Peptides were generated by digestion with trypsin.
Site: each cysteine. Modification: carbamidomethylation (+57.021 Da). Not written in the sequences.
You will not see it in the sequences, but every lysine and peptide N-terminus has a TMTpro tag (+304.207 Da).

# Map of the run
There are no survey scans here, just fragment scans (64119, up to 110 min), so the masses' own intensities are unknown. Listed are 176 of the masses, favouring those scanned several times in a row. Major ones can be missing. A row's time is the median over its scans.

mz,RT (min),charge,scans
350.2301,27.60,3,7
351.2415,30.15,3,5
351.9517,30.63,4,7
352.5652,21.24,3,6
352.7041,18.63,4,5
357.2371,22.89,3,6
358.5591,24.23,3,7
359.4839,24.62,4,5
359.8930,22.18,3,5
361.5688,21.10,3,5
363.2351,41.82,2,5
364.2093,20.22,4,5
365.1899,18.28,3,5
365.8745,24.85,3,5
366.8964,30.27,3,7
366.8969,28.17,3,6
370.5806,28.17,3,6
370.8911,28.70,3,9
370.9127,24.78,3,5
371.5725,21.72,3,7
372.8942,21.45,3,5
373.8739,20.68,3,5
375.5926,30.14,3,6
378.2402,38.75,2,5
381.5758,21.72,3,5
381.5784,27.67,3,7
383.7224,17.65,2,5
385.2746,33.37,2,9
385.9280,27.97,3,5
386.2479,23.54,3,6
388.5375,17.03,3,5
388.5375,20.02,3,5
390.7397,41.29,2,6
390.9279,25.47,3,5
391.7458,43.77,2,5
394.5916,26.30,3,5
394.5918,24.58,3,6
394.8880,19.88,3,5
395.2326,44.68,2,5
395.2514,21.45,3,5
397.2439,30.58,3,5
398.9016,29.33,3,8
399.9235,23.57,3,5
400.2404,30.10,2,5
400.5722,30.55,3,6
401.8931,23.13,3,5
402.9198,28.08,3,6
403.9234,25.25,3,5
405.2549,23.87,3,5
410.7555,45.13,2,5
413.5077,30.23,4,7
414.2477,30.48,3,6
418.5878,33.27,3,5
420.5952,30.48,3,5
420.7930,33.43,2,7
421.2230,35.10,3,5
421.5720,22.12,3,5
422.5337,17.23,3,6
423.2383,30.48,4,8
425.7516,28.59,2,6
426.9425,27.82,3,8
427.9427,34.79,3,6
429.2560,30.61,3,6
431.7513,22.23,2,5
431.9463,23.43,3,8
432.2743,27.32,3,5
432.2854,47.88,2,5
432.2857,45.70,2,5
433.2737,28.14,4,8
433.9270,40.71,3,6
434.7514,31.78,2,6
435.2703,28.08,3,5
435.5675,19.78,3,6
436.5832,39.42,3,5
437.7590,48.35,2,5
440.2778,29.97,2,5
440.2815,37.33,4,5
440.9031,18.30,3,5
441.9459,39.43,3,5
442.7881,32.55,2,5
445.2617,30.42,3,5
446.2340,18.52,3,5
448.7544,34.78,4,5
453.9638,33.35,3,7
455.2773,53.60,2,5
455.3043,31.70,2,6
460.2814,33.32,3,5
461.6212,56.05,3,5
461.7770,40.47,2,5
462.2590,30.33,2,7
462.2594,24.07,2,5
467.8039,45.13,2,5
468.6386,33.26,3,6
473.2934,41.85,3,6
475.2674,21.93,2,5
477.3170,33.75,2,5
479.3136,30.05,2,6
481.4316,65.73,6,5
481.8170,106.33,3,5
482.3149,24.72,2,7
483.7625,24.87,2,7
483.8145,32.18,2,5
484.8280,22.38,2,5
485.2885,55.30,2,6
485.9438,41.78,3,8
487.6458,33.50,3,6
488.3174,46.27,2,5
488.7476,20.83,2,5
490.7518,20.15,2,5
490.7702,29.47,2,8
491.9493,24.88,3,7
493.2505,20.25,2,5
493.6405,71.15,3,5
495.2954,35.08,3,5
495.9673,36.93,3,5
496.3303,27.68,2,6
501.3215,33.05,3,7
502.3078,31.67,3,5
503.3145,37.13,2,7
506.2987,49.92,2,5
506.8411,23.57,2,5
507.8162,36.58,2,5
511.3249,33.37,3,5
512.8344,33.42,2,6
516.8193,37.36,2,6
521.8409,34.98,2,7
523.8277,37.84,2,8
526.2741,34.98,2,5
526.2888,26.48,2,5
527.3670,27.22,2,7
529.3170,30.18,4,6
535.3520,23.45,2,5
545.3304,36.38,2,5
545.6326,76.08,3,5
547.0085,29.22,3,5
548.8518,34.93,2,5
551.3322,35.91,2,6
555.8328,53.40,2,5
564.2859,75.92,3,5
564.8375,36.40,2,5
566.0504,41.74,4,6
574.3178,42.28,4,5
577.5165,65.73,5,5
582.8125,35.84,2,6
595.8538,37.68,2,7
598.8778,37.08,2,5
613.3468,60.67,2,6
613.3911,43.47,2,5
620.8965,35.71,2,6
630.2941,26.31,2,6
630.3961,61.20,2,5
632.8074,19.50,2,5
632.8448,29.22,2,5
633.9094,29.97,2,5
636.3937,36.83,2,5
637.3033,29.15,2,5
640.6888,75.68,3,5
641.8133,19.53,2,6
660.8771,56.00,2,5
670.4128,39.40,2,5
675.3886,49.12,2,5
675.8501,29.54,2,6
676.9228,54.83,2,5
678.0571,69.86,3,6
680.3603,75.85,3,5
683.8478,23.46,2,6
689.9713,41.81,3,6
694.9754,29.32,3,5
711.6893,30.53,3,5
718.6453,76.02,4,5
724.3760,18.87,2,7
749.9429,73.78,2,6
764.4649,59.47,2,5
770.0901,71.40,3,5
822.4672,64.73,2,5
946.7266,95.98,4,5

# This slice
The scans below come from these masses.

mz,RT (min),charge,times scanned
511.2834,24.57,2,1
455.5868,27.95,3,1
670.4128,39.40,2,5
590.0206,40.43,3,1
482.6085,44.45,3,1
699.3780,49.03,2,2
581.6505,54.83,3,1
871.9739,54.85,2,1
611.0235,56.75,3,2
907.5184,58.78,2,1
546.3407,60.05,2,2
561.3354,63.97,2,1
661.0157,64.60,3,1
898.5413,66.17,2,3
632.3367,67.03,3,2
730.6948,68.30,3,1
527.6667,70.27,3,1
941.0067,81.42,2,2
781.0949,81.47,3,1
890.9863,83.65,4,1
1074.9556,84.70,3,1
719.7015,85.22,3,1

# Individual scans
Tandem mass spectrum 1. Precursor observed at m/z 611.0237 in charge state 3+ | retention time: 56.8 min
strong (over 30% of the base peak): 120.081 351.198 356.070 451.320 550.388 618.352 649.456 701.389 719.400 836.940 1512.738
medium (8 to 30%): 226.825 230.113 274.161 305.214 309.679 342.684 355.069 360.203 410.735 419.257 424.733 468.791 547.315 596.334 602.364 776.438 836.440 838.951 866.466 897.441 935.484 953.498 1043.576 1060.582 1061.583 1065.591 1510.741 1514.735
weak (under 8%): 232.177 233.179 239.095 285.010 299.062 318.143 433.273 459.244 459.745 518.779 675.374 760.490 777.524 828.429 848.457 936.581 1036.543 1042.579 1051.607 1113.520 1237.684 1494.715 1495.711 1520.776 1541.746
First choice: NQATFSTQVVK
Reliability: almost certain, 99%
Runners-up: none found
Ions assigned: 550.388 y2, 451.320 y1, 719.400 b4, 618.352 b3, 701.389 b4-H2O, 649.456 y3, 120.081 F immonium, 547.315 b2, 866.466 b5, 419.257 b1, 953.498 b6, 305.214 whole tag, 935.484 b6-H2O, 230.113 internal-TQ, 760.490 y4-NH3, 848.457 b5-H2O, 1036.543 b7-H2O
Probable co-eluting peptide: GAYWDSEIKR (3+), giving 433.273 b2, 596.334 b3, 897.441 b5, 936.581 y5, 1051.607 y6, 1113.520 b7, 1237.684 y7

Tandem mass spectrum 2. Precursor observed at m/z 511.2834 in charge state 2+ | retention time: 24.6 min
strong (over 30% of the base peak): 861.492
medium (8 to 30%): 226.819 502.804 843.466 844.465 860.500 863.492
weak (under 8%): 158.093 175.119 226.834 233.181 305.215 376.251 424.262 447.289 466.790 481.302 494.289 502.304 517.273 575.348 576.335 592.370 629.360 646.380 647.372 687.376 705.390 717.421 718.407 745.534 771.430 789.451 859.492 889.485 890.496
First choice: AEAAAER
Reliability: highly likely, 85%
Runners-up: none of these - less likely, 15%
Ions assigned: 175.119 y1, 647.372 b4, 576.335 b3, 305.215 whole tag, 158.093 y1-NH3, 629.360 b4-H2O, 376.251 b1, 718.407 b5, 517.273 y5

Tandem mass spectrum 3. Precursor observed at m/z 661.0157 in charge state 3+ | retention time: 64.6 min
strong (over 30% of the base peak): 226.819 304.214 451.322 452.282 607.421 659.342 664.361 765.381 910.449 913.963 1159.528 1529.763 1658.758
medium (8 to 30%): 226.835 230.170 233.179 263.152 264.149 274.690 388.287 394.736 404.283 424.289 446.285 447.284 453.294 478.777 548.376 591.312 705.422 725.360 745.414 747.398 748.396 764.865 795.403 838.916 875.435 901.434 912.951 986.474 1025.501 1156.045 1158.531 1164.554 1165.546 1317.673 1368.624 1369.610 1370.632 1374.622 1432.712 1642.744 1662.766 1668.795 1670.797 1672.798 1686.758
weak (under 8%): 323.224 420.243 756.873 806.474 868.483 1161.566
First choice: FPDMTEAYDKR
Reliability: almost certain, 99%
Runners-up: none found
Ions assigned: 304.214 y2(2+), 765.381 y10(2+), 452.282 b1, 1529.763 y10, 664.361 b3, 659.342 y8(2+), 607.421 y2, 424.289 a1, 1374.622 b9, 705.422 y3-NH3, 795.403 b4, 1317.673 y8, 478.777 y5(2+), 1025.501 b6, 1432.712 y9, 756.873 y10-NH3(2+), 868.483 y4-NH3

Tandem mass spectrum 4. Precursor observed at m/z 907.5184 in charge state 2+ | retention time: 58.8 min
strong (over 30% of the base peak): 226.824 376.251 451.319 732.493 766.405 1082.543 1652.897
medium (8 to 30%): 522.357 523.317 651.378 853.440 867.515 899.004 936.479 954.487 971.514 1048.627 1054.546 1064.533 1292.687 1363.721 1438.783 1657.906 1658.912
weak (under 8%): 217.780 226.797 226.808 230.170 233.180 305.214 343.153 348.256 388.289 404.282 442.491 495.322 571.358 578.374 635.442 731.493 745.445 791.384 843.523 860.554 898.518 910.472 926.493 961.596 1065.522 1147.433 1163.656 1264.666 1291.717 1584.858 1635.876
First choice: AFQDSTQPLAK
Reliability: more likely than not, 75%
Runners-up: AFQDSTQPIAK - less likely, 20%
The I/L forms fit the peaks equally well.
Ions assigned, taking the likeliest candidate: 732.493 y4, 1082.543 b7, 451.319 y1, 766.405 b4, 376.251 b1, 522.357 y2, 954.487 b6, 1048.627 y7, 523.317 b2, 1064.533 b7-H2O, 1054.546 a7, 651.378 b3, 899.004 precursor-NH3(2+), 1363.721 b10, 853.440 b5, 1438.783 y10, 1292.687 b9, 936.479 b6-H2O, 348.256 a1, 898.518 precursor-H2O(2+), 1163.656 y8, 843.523 y5-NH3, 860.554 y5, 305.214 whole tag, 1291.717 y9, 635.442 y3, 495.322 a2, 961.596 y6, 1065.522 b7-NH3, 926.493 a6

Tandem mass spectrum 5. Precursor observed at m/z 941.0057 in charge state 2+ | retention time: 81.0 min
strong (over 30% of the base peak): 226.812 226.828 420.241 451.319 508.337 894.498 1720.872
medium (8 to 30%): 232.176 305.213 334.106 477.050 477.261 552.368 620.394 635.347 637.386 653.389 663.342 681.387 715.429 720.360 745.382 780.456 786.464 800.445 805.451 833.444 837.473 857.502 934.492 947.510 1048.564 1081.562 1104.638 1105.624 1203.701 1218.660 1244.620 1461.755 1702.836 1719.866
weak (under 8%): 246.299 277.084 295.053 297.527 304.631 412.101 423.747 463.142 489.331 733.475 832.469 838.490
First choice: DGWGITFYEGK
Reliability: almost certain, 99%
Runners-up: none found
Ions assigned: 451.319 y1, 420.241 b1, 508.337 y2, 833.444 b5, 720.360 b4, 1048.564 y6, 805.451 a5, 800.445 y4, 934.492 b6, 305.213 whole tag, 947.510 y5, 1244.620 b8, 635.347 a3, 637.386 y3, 1081.562 b7, 663.342 b3, 477.261 b2, 1218.660 y8, 1461.755 y10

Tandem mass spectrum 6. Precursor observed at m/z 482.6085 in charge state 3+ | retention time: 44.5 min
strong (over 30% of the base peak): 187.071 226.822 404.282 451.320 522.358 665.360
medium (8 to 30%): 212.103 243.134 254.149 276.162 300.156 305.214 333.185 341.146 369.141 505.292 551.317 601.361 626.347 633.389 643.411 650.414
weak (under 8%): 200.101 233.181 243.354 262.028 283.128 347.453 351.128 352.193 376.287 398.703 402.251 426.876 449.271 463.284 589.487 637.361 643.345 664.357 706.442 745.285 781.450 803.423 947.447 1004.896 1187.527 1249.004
First choice: VM[+15.9949]NMQAK
Reliability: almost certain, 99%
Runners-up: none found
Ions assigned: 451.320 y1, 522.358 y2, 665.360 b3, 404.282 b1, 551.317 b2, 633.389 y3-NH3, 601.361 b3-CH4SO, 305.214 whole tag, 650.414 y3, 781.450 y4, 637.361 a3, 376.287 a1

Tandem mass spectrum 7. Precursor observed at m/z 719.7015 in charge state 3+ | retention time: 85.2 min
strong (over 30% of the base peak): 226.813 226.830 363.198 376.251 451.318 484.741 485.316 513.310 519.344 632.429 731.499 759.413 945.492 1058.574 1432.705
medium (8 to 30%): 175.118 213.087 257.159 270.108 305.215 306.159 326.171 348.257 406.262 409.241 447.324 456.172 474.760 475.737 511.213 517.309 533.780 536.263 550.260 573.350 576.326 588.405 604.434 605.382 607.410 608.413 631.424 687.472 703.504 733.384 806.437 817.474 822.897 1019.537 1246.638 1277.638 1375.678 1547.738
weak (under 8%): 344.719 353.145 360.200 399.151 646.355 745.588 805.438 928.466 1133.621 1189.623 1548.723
First choice: AHPN[+0.9840]GEGMLWGEWVLR
Reliability: almost certain, 99%
Runners-up: none found
Ions assigned: 513.310 b2, 945.492 y7, 376.251 b1, 484.741 b7(2+), 759.413 y6, 485.316 a2, 1058.574 y8, 1432.705 y12, 363.198 b4(2+), 1246.638 y10, 550.260 b8(2+), 175.118 y1, 822.897 y14(2+), 573.350 y4, 1547.738 y13, 305.215 whole tag, 475.737 b7-H2O(2+), 257.159 b2(2+), 213.087 internal-PN[+0.9840], 456.172 internal-PN[+0.9840]GEG, 1375.678 y11, 270.108 internal-PN[+0.9840]G, 348.257 a1, 399.151 internal-PN[+0.9840]GE, 1189.623 y9, 928.466 y7-NH3

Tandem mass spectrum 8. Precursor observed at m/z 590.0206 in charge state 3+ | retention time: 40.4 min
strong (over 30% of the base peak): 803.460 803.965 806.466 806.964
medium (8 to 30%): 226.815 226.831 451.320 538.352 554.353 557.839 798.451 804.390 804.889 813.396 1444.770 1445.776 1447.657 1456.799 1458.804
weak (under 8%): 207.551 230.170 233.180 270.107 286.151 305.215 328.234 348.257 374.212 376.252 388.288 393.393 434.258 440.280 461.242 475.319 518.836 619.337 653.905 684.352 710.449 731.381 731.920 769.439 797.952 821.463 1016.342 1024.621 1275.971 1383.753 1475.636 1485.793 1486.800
First choice: AVKEAAQSAGAR picked at isotope +1
Reliability: more likely than not, 65%
Runners-up: none of these - less likely, 35%
Ions assigned: 554.353 b5(2+), 731.381 y8, 518.836 b4(2+), 305.215 whole tag, 376.252 b1, 348.257 a1, 653.905 b7(2+), 475.319 b2, 286.151 y3-NH3, 374.212 y4, 461.242 y5

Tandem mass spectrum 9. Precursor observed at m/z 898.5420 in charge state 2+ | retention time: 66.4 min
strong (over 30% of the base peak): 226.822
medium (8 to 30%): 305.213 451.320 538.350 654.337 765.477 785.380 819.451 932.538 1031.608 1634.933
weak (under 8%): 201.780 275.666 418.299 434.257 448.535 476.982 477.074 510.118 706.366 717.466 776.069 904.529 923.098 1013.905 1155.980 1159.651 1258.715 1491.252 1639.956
First choice: EGQSILVQVSK
Reliability: almost certain, 99%
Runners-up: none found
Ions assigned: 932.538 b6, 451.320 y1, 305.213 whole tag, 819.451 b5, 1031.608 b7, 538.350 y2, 765.477 y4, 706.366 b4, 1159.651 b8, 1258.715 b9, 434.257 b1

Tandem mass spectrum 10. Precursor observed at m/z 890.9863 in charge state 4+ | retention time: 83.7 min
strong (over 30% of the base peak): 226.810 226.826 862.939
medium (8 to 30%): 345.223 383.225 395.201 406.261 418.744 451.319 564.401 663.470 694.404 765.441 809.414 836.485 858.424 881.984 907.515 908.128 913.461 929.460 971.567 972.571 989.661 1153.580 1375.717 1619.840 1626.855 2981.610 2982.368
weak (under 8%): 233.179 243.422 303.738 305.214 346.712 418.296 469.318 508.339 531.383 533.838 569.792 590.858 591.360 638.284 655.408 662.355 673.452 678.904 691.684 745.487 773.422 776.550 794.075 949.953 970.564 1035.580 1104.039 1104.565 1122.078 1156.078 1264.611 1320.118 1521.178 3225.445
First choice: SKLENMFANM[+15.9949]TEGEVHEVNIVLK
Reliability: about even, 55%
Runners-up: SKLENM[+15.9949]FANMTEGEVHEVNIVLK - about even, 45%
Positional isomers that this scan does not fully resolve.
Ions assigned, taking the likeliest candidate: 451.319 y1, 564.401 y2, 663.470 y3, 765.441 b8(2+), 1626.855 b9-NH3, 989.661 y6, 1153.580 b15(2+), 1104.039 b14(2+), 776.550 y4, 305.214 whole tag, 533.838 b4(2+), 591.360 b5(2+) isotope, 590.858 b5(2+), 469.318 b3(2+)

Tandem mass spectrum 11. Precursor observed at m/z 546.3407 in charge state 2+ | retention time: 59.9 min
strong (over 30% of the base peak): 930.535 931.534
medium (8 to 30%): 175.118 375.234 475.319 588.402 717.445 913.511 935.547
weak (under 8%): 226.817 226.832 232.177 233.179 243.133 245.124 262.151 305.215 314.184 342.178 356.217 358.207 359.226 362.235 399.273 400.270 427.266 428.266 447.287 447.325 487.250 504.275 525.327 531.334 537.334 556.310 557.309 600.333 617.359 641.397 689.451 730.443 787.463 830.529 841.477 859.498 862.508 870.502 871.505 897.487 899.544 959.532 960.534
First choice: GIIELSR
Reliability: about even, 50%
Runners-up: GILELSR - about even, 50%
The I/L forms fit the peaks equally well.
Ions assigned, taking the likeliest candidate: 717.445 b4, 375.234 y3, 588.402 b3, 175.118 y1, 475.319 b2, 537.334 precursor-H2O(2+), 830.529 b5, 245.124 y2-NH3, 262.151 y2, 362.235 b1, 358.207 y3-NH3, 504.275 y4, 447.325 a2, 689.451 a4, 617.359 y5, 730.443 y6, 356.217 internal-IIE, 600.333 y5-NH3, 305.215 whole tag, 899.544 b6-H2O, 487.250 y4-NH3

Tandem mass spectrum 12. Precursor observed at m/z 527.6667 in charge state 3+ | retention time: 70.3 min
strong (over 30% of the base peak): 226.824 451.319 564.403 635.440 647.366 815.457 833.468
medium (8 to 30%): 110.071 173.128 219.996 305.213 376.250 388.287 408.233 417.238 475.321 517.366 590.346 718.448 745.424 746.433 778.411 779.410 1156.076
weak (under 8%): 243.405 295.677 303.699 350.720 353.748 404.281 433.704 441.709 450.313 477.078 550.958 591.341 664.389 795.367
First choice: AVDGVSIAIK
Reliability: almost certain, 99%
Runners-up: none found
Ions assigned: 451.319 y1, 815.457 b6-H2O, 564.403 y2, 647.366 b4, 635.440 y3, 833.468 b6, 590.346 b3, 746.433 b5, 376.250 b1, 475.321 b2, 305.213 whole tag

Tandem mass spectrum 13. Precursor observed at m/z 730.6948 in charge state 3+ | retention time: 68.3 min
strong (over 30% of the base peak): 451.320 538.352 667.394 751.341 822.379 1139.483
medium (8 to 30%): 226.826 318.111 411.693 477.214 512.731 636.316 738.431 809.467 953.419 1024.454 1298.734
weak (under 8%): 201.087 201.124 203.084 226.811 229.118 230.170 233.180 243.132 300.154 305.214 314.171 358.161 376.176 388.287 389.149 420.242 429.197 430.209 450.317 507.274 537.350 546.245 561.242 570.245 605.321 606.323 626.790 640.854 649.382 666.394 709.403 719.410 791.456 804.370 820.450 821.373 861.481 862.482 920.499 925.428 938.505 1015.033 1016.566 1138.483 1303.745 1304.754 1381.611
First choice: DSEDAMADLEAAESK
Reliability: almost certain, 99%
Runners-up: none found
Ions assigned: 822.379 b5, 1139.483 b8, 538.352 y2, 451.320 y1, 751.341 b4, 667.394 y3, 738.431 y4, 953.419 b6, 809.467 y5, 318.111 internal-DAM, 1024.454 b7, 636.316 b3, 938.505 y6, 649.382 y3-H2O, 420.242 b1, 243.132 internal-LE, 305.214 whole tag, 791.456 y5-H2O, 229.118 internal-DL, 201.124 internal-DL-CO, 429.197 internal-ADLE, 389.149 internal-DAMA, 358.161 internal-DLE, 925.428 a6, 201.087 internal-EA, 314.171 internal-LEA, 203.084 internal-AM, 804.370 b5-H2O, 1381.611 b10, 920.499 y6-H2O, 507.274 b2, 300.154 internal-ADL

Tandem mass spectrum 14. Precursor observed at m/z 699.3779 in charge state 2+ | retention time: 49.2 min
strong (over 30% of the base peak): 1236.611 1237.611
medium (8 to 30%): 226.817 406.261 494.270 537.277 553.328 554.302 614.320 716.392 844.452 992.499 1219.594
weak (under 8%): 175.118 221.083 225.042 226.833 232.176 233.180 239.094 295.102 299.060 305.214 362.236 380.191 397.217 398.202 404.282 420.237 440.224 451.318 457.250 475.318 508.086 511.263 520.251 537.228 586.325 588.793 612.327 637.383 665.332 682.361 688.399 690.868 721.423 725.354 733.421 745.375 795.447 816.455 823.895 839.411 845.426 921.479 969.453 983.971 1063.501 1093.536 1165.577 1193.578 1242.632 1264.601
First choice: TFYQPPGQR
Reliability: almost certain, 99%
Runners-up: none found
Ions assigned: 537.277 y5-NH3, 554.302 y5, 844.452 b4, 716.392 b3, 992.499 y8, 553.328 b2, 406.261 b1, 175.118 y1, 845.426 y7, 440.224 y4-NH3, 816.455 a4, 682.361 y6, 457.250 y4, 688.399 a3, 380.191 internal-QPPG, 305.214 whole tag, 665.332 y6-NH3, 690.868 precursor-NH3(2+)

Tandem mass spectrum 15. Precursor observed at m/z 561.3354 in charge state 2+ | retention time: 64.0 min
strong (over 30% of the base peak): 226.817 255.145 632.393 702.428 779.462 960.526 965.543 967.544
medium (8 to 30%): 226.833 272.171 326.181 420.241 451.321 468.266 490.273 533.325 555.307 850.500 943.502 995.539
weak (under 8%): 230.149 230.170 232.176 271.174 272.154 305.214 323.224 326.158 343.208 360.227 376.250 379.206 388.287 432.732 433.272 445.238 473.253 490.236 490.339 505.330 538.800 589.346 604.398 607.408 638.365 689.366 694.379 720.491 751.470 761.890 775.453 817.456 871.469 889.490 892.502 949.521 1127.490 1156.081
First choice: DLVFAPR
Reliability: almost certain, 98%
Runners-up: none found
Ions assigned: 702.428 y6, 632.393 b3, 779.462 b4, 255.145 y2-NH3, 533.325 b2, 420.241 b1, 272.171 y2, 850.500 b5, 326.181 y3-NH3, 490.273 y4, 604.398 a3, 343.208 y3, 589.346 y5, 751.470 a4, 305.214 whole tag, 505.330 a2, 473.253 y4-NH3, 360.227 internal-LVF

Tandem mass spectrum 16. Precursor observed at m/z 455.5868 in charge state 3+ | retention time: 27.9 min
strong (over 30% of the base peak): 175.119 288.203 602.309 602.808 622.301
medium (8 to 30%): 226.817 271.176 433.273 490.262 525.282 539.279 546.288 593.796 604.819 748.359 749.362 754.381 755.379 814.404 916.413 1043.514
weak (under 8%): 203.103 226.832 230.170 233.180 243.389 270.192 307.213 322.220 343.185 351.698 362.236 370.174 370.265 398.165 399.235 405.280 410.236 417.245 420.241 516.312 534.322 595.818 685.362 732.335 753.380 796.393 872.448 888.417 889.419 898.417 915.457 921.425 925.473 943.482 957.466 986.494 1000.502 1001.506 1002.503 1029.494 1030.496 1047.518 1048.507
First choice: GATEREELR
Reliability: almost certain, 99%
Runners-up: none found
Ions assigned: 288.203 y2, 175.119 y1, 539.279 b7(2+), 546.288 y4, 433.273 b2, 271.176 y2-NH3, 814.404 y6-NH3, 685.362 y5-NH3, 915.457 y7-NH3, 362.236 b1, 351.698 y5(2+), 417.245 y3, 405.280 a2, 534.322 b3, 986.494 y8-NH3, 595.818 b8(2+), 410.236 b5(2+), 516.312 b3-H2O, 343.185 y5-NH3(2+), 270.192 y2-H2O, 399.235 y3-H2O

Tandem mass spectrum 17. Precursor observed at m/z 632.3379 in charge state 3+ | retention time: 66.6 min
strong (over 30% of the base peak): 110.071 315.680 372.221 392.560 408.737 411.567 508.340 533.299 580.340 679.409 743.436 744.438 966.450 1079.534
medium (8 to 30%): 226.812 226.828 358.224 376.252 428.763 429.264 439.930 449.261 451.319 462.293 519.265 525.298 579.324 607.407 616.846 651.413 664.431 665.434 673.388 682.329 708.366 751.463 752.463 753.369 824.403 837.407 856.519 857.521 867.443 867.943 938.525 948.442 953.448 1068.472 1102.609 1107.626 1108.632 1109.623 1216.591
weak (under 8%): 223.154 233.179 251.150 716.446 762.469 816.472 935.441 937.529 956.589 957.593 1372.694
First choice: AFGVHIEEEGLAYR
Reliability: almost certain, 99%
Runners-up: none found
Ions assigned: 679.409 b4, 966.450 y8, 110.071 H immonium, 580.340 b3, 1079.534 y9, 408.737 b5(2+), 837.407 y7, 651.413 a4, 579.324 y5, 708.366 y6, 1216.591 y10, 376.252 b1, 948.442 y8-H2O, 816.472 b5, 1372.694 y12

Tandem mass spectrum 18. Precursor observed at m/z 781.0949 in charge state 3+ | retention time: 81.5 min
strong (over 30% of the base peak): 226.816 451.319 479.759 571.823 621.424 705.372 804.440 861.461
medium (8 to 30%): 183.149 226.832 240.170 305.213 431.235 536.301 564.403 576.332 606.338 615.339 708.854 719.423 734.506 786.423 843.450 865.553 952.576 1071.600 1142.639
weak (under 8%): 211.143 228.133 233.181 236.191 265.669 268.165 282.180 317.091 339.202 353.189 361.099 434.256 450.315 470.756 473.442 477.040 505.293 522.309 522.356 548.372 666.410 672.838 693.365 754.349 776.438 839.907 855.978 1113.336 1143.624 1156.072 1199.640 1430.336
First choice: EAAEVGPLASCSMLGIK
Reliability: almost certain, 99%
Runners-up: none found
Ions assigned: 451.319 y1, 621.424 y3, 861.461 b6, 804.440 b5, 705.372 b4, 564.403 y2, 734.506 y4, 1142.639 b9, 843.450 b6-H2O, 1071.600 b8, 576.332 b3, 786.423 b5-H2O, 865.553 y5, 183.149 internal-PL-CO, 305.213 whole tag, 952.576 y6, 268.165 internal-GPL, 1199.640 y8, 505.293 b2, 339.202 internal-GPLA, 282.180 internal-PLA, 434.256 b1, 211.143 internal-PL

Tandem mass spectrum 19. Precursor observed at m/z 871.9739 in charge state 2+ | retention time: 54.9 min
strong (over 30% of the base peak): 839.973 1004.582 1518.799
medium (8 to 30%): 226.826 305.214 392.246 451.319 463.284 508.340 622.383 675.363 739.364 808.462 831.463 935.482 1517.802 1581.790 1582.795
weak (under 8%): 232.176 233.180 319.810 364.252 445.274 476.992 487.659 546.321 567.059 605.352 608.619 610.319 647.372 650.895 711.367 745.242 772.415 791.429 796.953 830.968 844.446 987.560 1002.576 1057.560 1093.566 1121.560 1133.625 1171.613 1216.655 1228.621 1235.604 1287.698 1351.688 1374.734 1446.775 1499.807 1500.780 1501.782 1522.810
First choice: SAM[+15.9949]EPVWNGK
Reliability: almost certain, 99%
Runners-up: none found
Ions assigned: 839.973 precursor-CH4SO(2+), 1004.582 y6, 622.383 y3, 675.363 b4-CH4SO, 808.462 y4, 508.340 y2, 739.364 b4, 392.246 b1, 463.284 b2, 935.482 b6, 451.319 y1, 305.214 whole tag, 546.321 b3-CH4SO, 610.319 b3, 1235.604 b8, 1216.655 y8-CH4SO, 772.415 b5-CH4SO, 1057.560 b7-CH4SO, 1133.625 y7, 1093.566 a7, 711.367 a4, 987.560 y6-NH3, 1121.560 b7, 364.252 a1, 1228.621 b9-CH4SO, 1171.613 b8-CH4SO, 1351.688 y9, 1287.698 y9-CH4SO, 445.274 b2-H2O, 791.429 y4-NH3, 605.352 y3-NH3

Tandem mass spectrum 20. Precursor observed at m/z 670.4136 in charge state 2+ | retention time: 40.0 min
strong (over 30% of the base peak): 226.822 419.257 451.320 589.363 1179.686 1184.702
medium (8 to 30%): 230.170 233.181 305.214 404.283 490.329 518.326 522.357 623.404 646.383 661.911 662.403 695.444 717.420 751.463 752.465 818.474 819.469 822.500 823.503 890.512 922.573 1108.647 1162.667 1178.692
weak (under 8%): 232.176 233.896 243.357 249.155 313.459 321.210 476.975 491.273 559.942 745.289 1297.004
First choice: NVAGATAK
Reliability: almost certain, 99%
Runners-up: none found
Ions assigned: 419.257 b1, 451.320 y1, 589.363 b3, 518.326 b2, 823.503 y6 isotope, 822.500 y6, 751.463 y5, 623.404 y3, 305.214 whole tag, 646.383 b4, 490.329 a2, 522.357 y2, 717.420 b5, 818.474 b6

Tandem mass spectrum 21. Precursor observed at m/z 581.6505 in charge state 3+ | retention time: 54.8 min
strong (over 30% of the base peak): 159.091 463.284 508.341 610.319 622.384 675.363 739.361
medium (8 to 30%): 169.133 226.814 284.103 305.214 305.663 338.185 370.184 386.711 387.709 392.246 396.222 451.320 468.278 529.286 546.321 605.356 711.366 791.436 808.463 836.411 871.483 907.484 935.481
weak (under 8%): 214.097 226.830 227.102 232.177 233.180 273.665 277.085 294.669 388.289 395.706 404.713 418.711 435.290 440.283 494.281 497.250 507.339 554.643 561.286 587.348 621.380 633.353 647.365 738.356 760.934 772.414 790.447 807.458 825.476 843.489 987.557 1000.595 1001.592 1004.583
The same neutral mass as scan 19, at another charge and at about the same time. Recurring here: that scan's b3, b4, b6, y1, y2, y3, y4 and y6.
First choice: SAM[+15.9949]EPVWNGK
Reliability: almost certain, 99%
Runners-up: none found
Ions assigned: 739.361 b4, 508.341 y2, 622.384 y3, 159.091 W immonium, 463.284 b2, 610.319 b3, 675.363 b4-CH4SO, 808.463 y4, 935.481 b6, 451.320 y1, 605.356 y3-NH3, 907.484 a6, 791.436 y4-NH3, 871.483 b6-CH4SO, 711.366 a4, 392.246 b1, 546.321 b3-CH4SO, 836.411 b5, 305.214 whole tag, 396.222 y4-NH3(2+), 772.414 b5-CH4SO, 435.290 a2, 227.102 internal-EP, 277.085 internal-M[+15.9949]E, 497.250 internal-PVWN, 494.281 y6-NH3(2+), 790.447 y4-H2O, 987.557 y6-NH3, 1004.583 y6

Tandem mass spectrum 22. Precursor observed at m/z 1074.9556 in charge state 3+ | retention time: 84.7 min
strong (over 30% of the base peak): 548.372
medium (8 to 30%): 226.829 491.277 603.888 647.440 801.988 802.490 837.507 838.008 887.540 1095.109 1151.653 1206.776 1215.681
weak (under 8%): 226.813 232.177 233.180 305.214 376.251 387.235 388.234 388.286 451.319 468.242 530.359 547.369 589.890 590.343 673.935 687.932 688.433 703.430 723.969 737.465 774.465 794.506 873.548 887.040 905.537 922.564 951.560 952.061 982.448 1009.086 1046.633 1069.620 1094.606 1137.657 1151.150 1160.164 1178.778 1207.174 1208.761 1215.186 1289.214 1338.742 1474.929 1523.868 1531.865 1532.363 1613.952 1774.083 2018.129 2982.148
First choice: ADVLAKPAVEAVENGDIQFVPK
Reliability: almost certain, 99%
Runners-up: none found
Ions assigned: 548.372 y2, 603.888 b6(2+), 838.008 b11(2+) isotope, 647.440 y3, 802.490 b10(2+) isotope, 491.277 b2, 837.507 b11(2+), 887.540 b12(2+) isotope, 1206.776 b6, 801.988 b10(2+), 1151.653 b17(2+) isotope, 703.430 b4, 952.061 b13(2+) isotope, 737.465 b9(2+), 451.319 y1, 774.465 b5, 794.506 y4, 688.433 b8(2+) isotope, 1094.606 b16(2+), 590.343 b3, 687.932 b8(2+), 305.214 whole tag, 376.251 b1, 887.040 b12(2+), 951.560 b13(2+), 922.564 y5, 1151.150 b17(2+), 905.537 y5-NH3, 1215.186 b18(2+), 468.242 internal-PAVEA, 1178.778 a6, 530.359 y2-H2O

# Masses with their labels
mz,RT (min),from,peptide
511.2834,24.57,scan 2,AEAAAER
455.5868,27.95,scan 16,GATEREELR
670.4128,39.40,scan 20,NVAGATAK
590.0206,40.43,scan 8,AVKEAAQSAGAR picked at isotope +1 (uncertain)
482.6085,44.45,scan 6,VM[+15.9949]NMQAK
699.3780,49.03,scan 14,TFYQPPGQR
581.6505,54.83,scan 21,SAM[+15.9949]EPVWNGK
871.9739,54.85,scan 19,SAM[+15.9949]EPVWNGK
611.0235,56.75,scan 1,NQATFSTQVVK
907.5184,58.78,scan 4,AFQDSTQPLAK (I or L uncertain)
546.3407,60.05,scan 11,GIIELSR (I or L uncertain)
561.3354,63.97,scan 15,DLVFAPR
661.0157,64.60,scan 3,FPDMTEAYDKR
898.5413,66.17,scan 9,EGQSILVQVSK
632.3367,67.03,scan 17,AFGVHIEEEGLAYR
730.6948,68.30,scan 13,DSEDAMADLEAAESK
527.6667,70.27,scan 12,AVDGVSIAIK
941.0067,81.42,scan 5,DGWGITFYEGK
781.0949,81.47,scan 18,EAAEVGPLASCSMLGIK
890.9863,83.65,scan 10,SKLENMFANM[+15.9949]TEGEVHEVNIVLK (site uncertain)
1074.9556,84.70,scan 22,ADVLAKPAVEAVENGDIQFVPK
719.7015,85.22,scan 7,AHPN[+0.9840]GEGMLWGEWVLR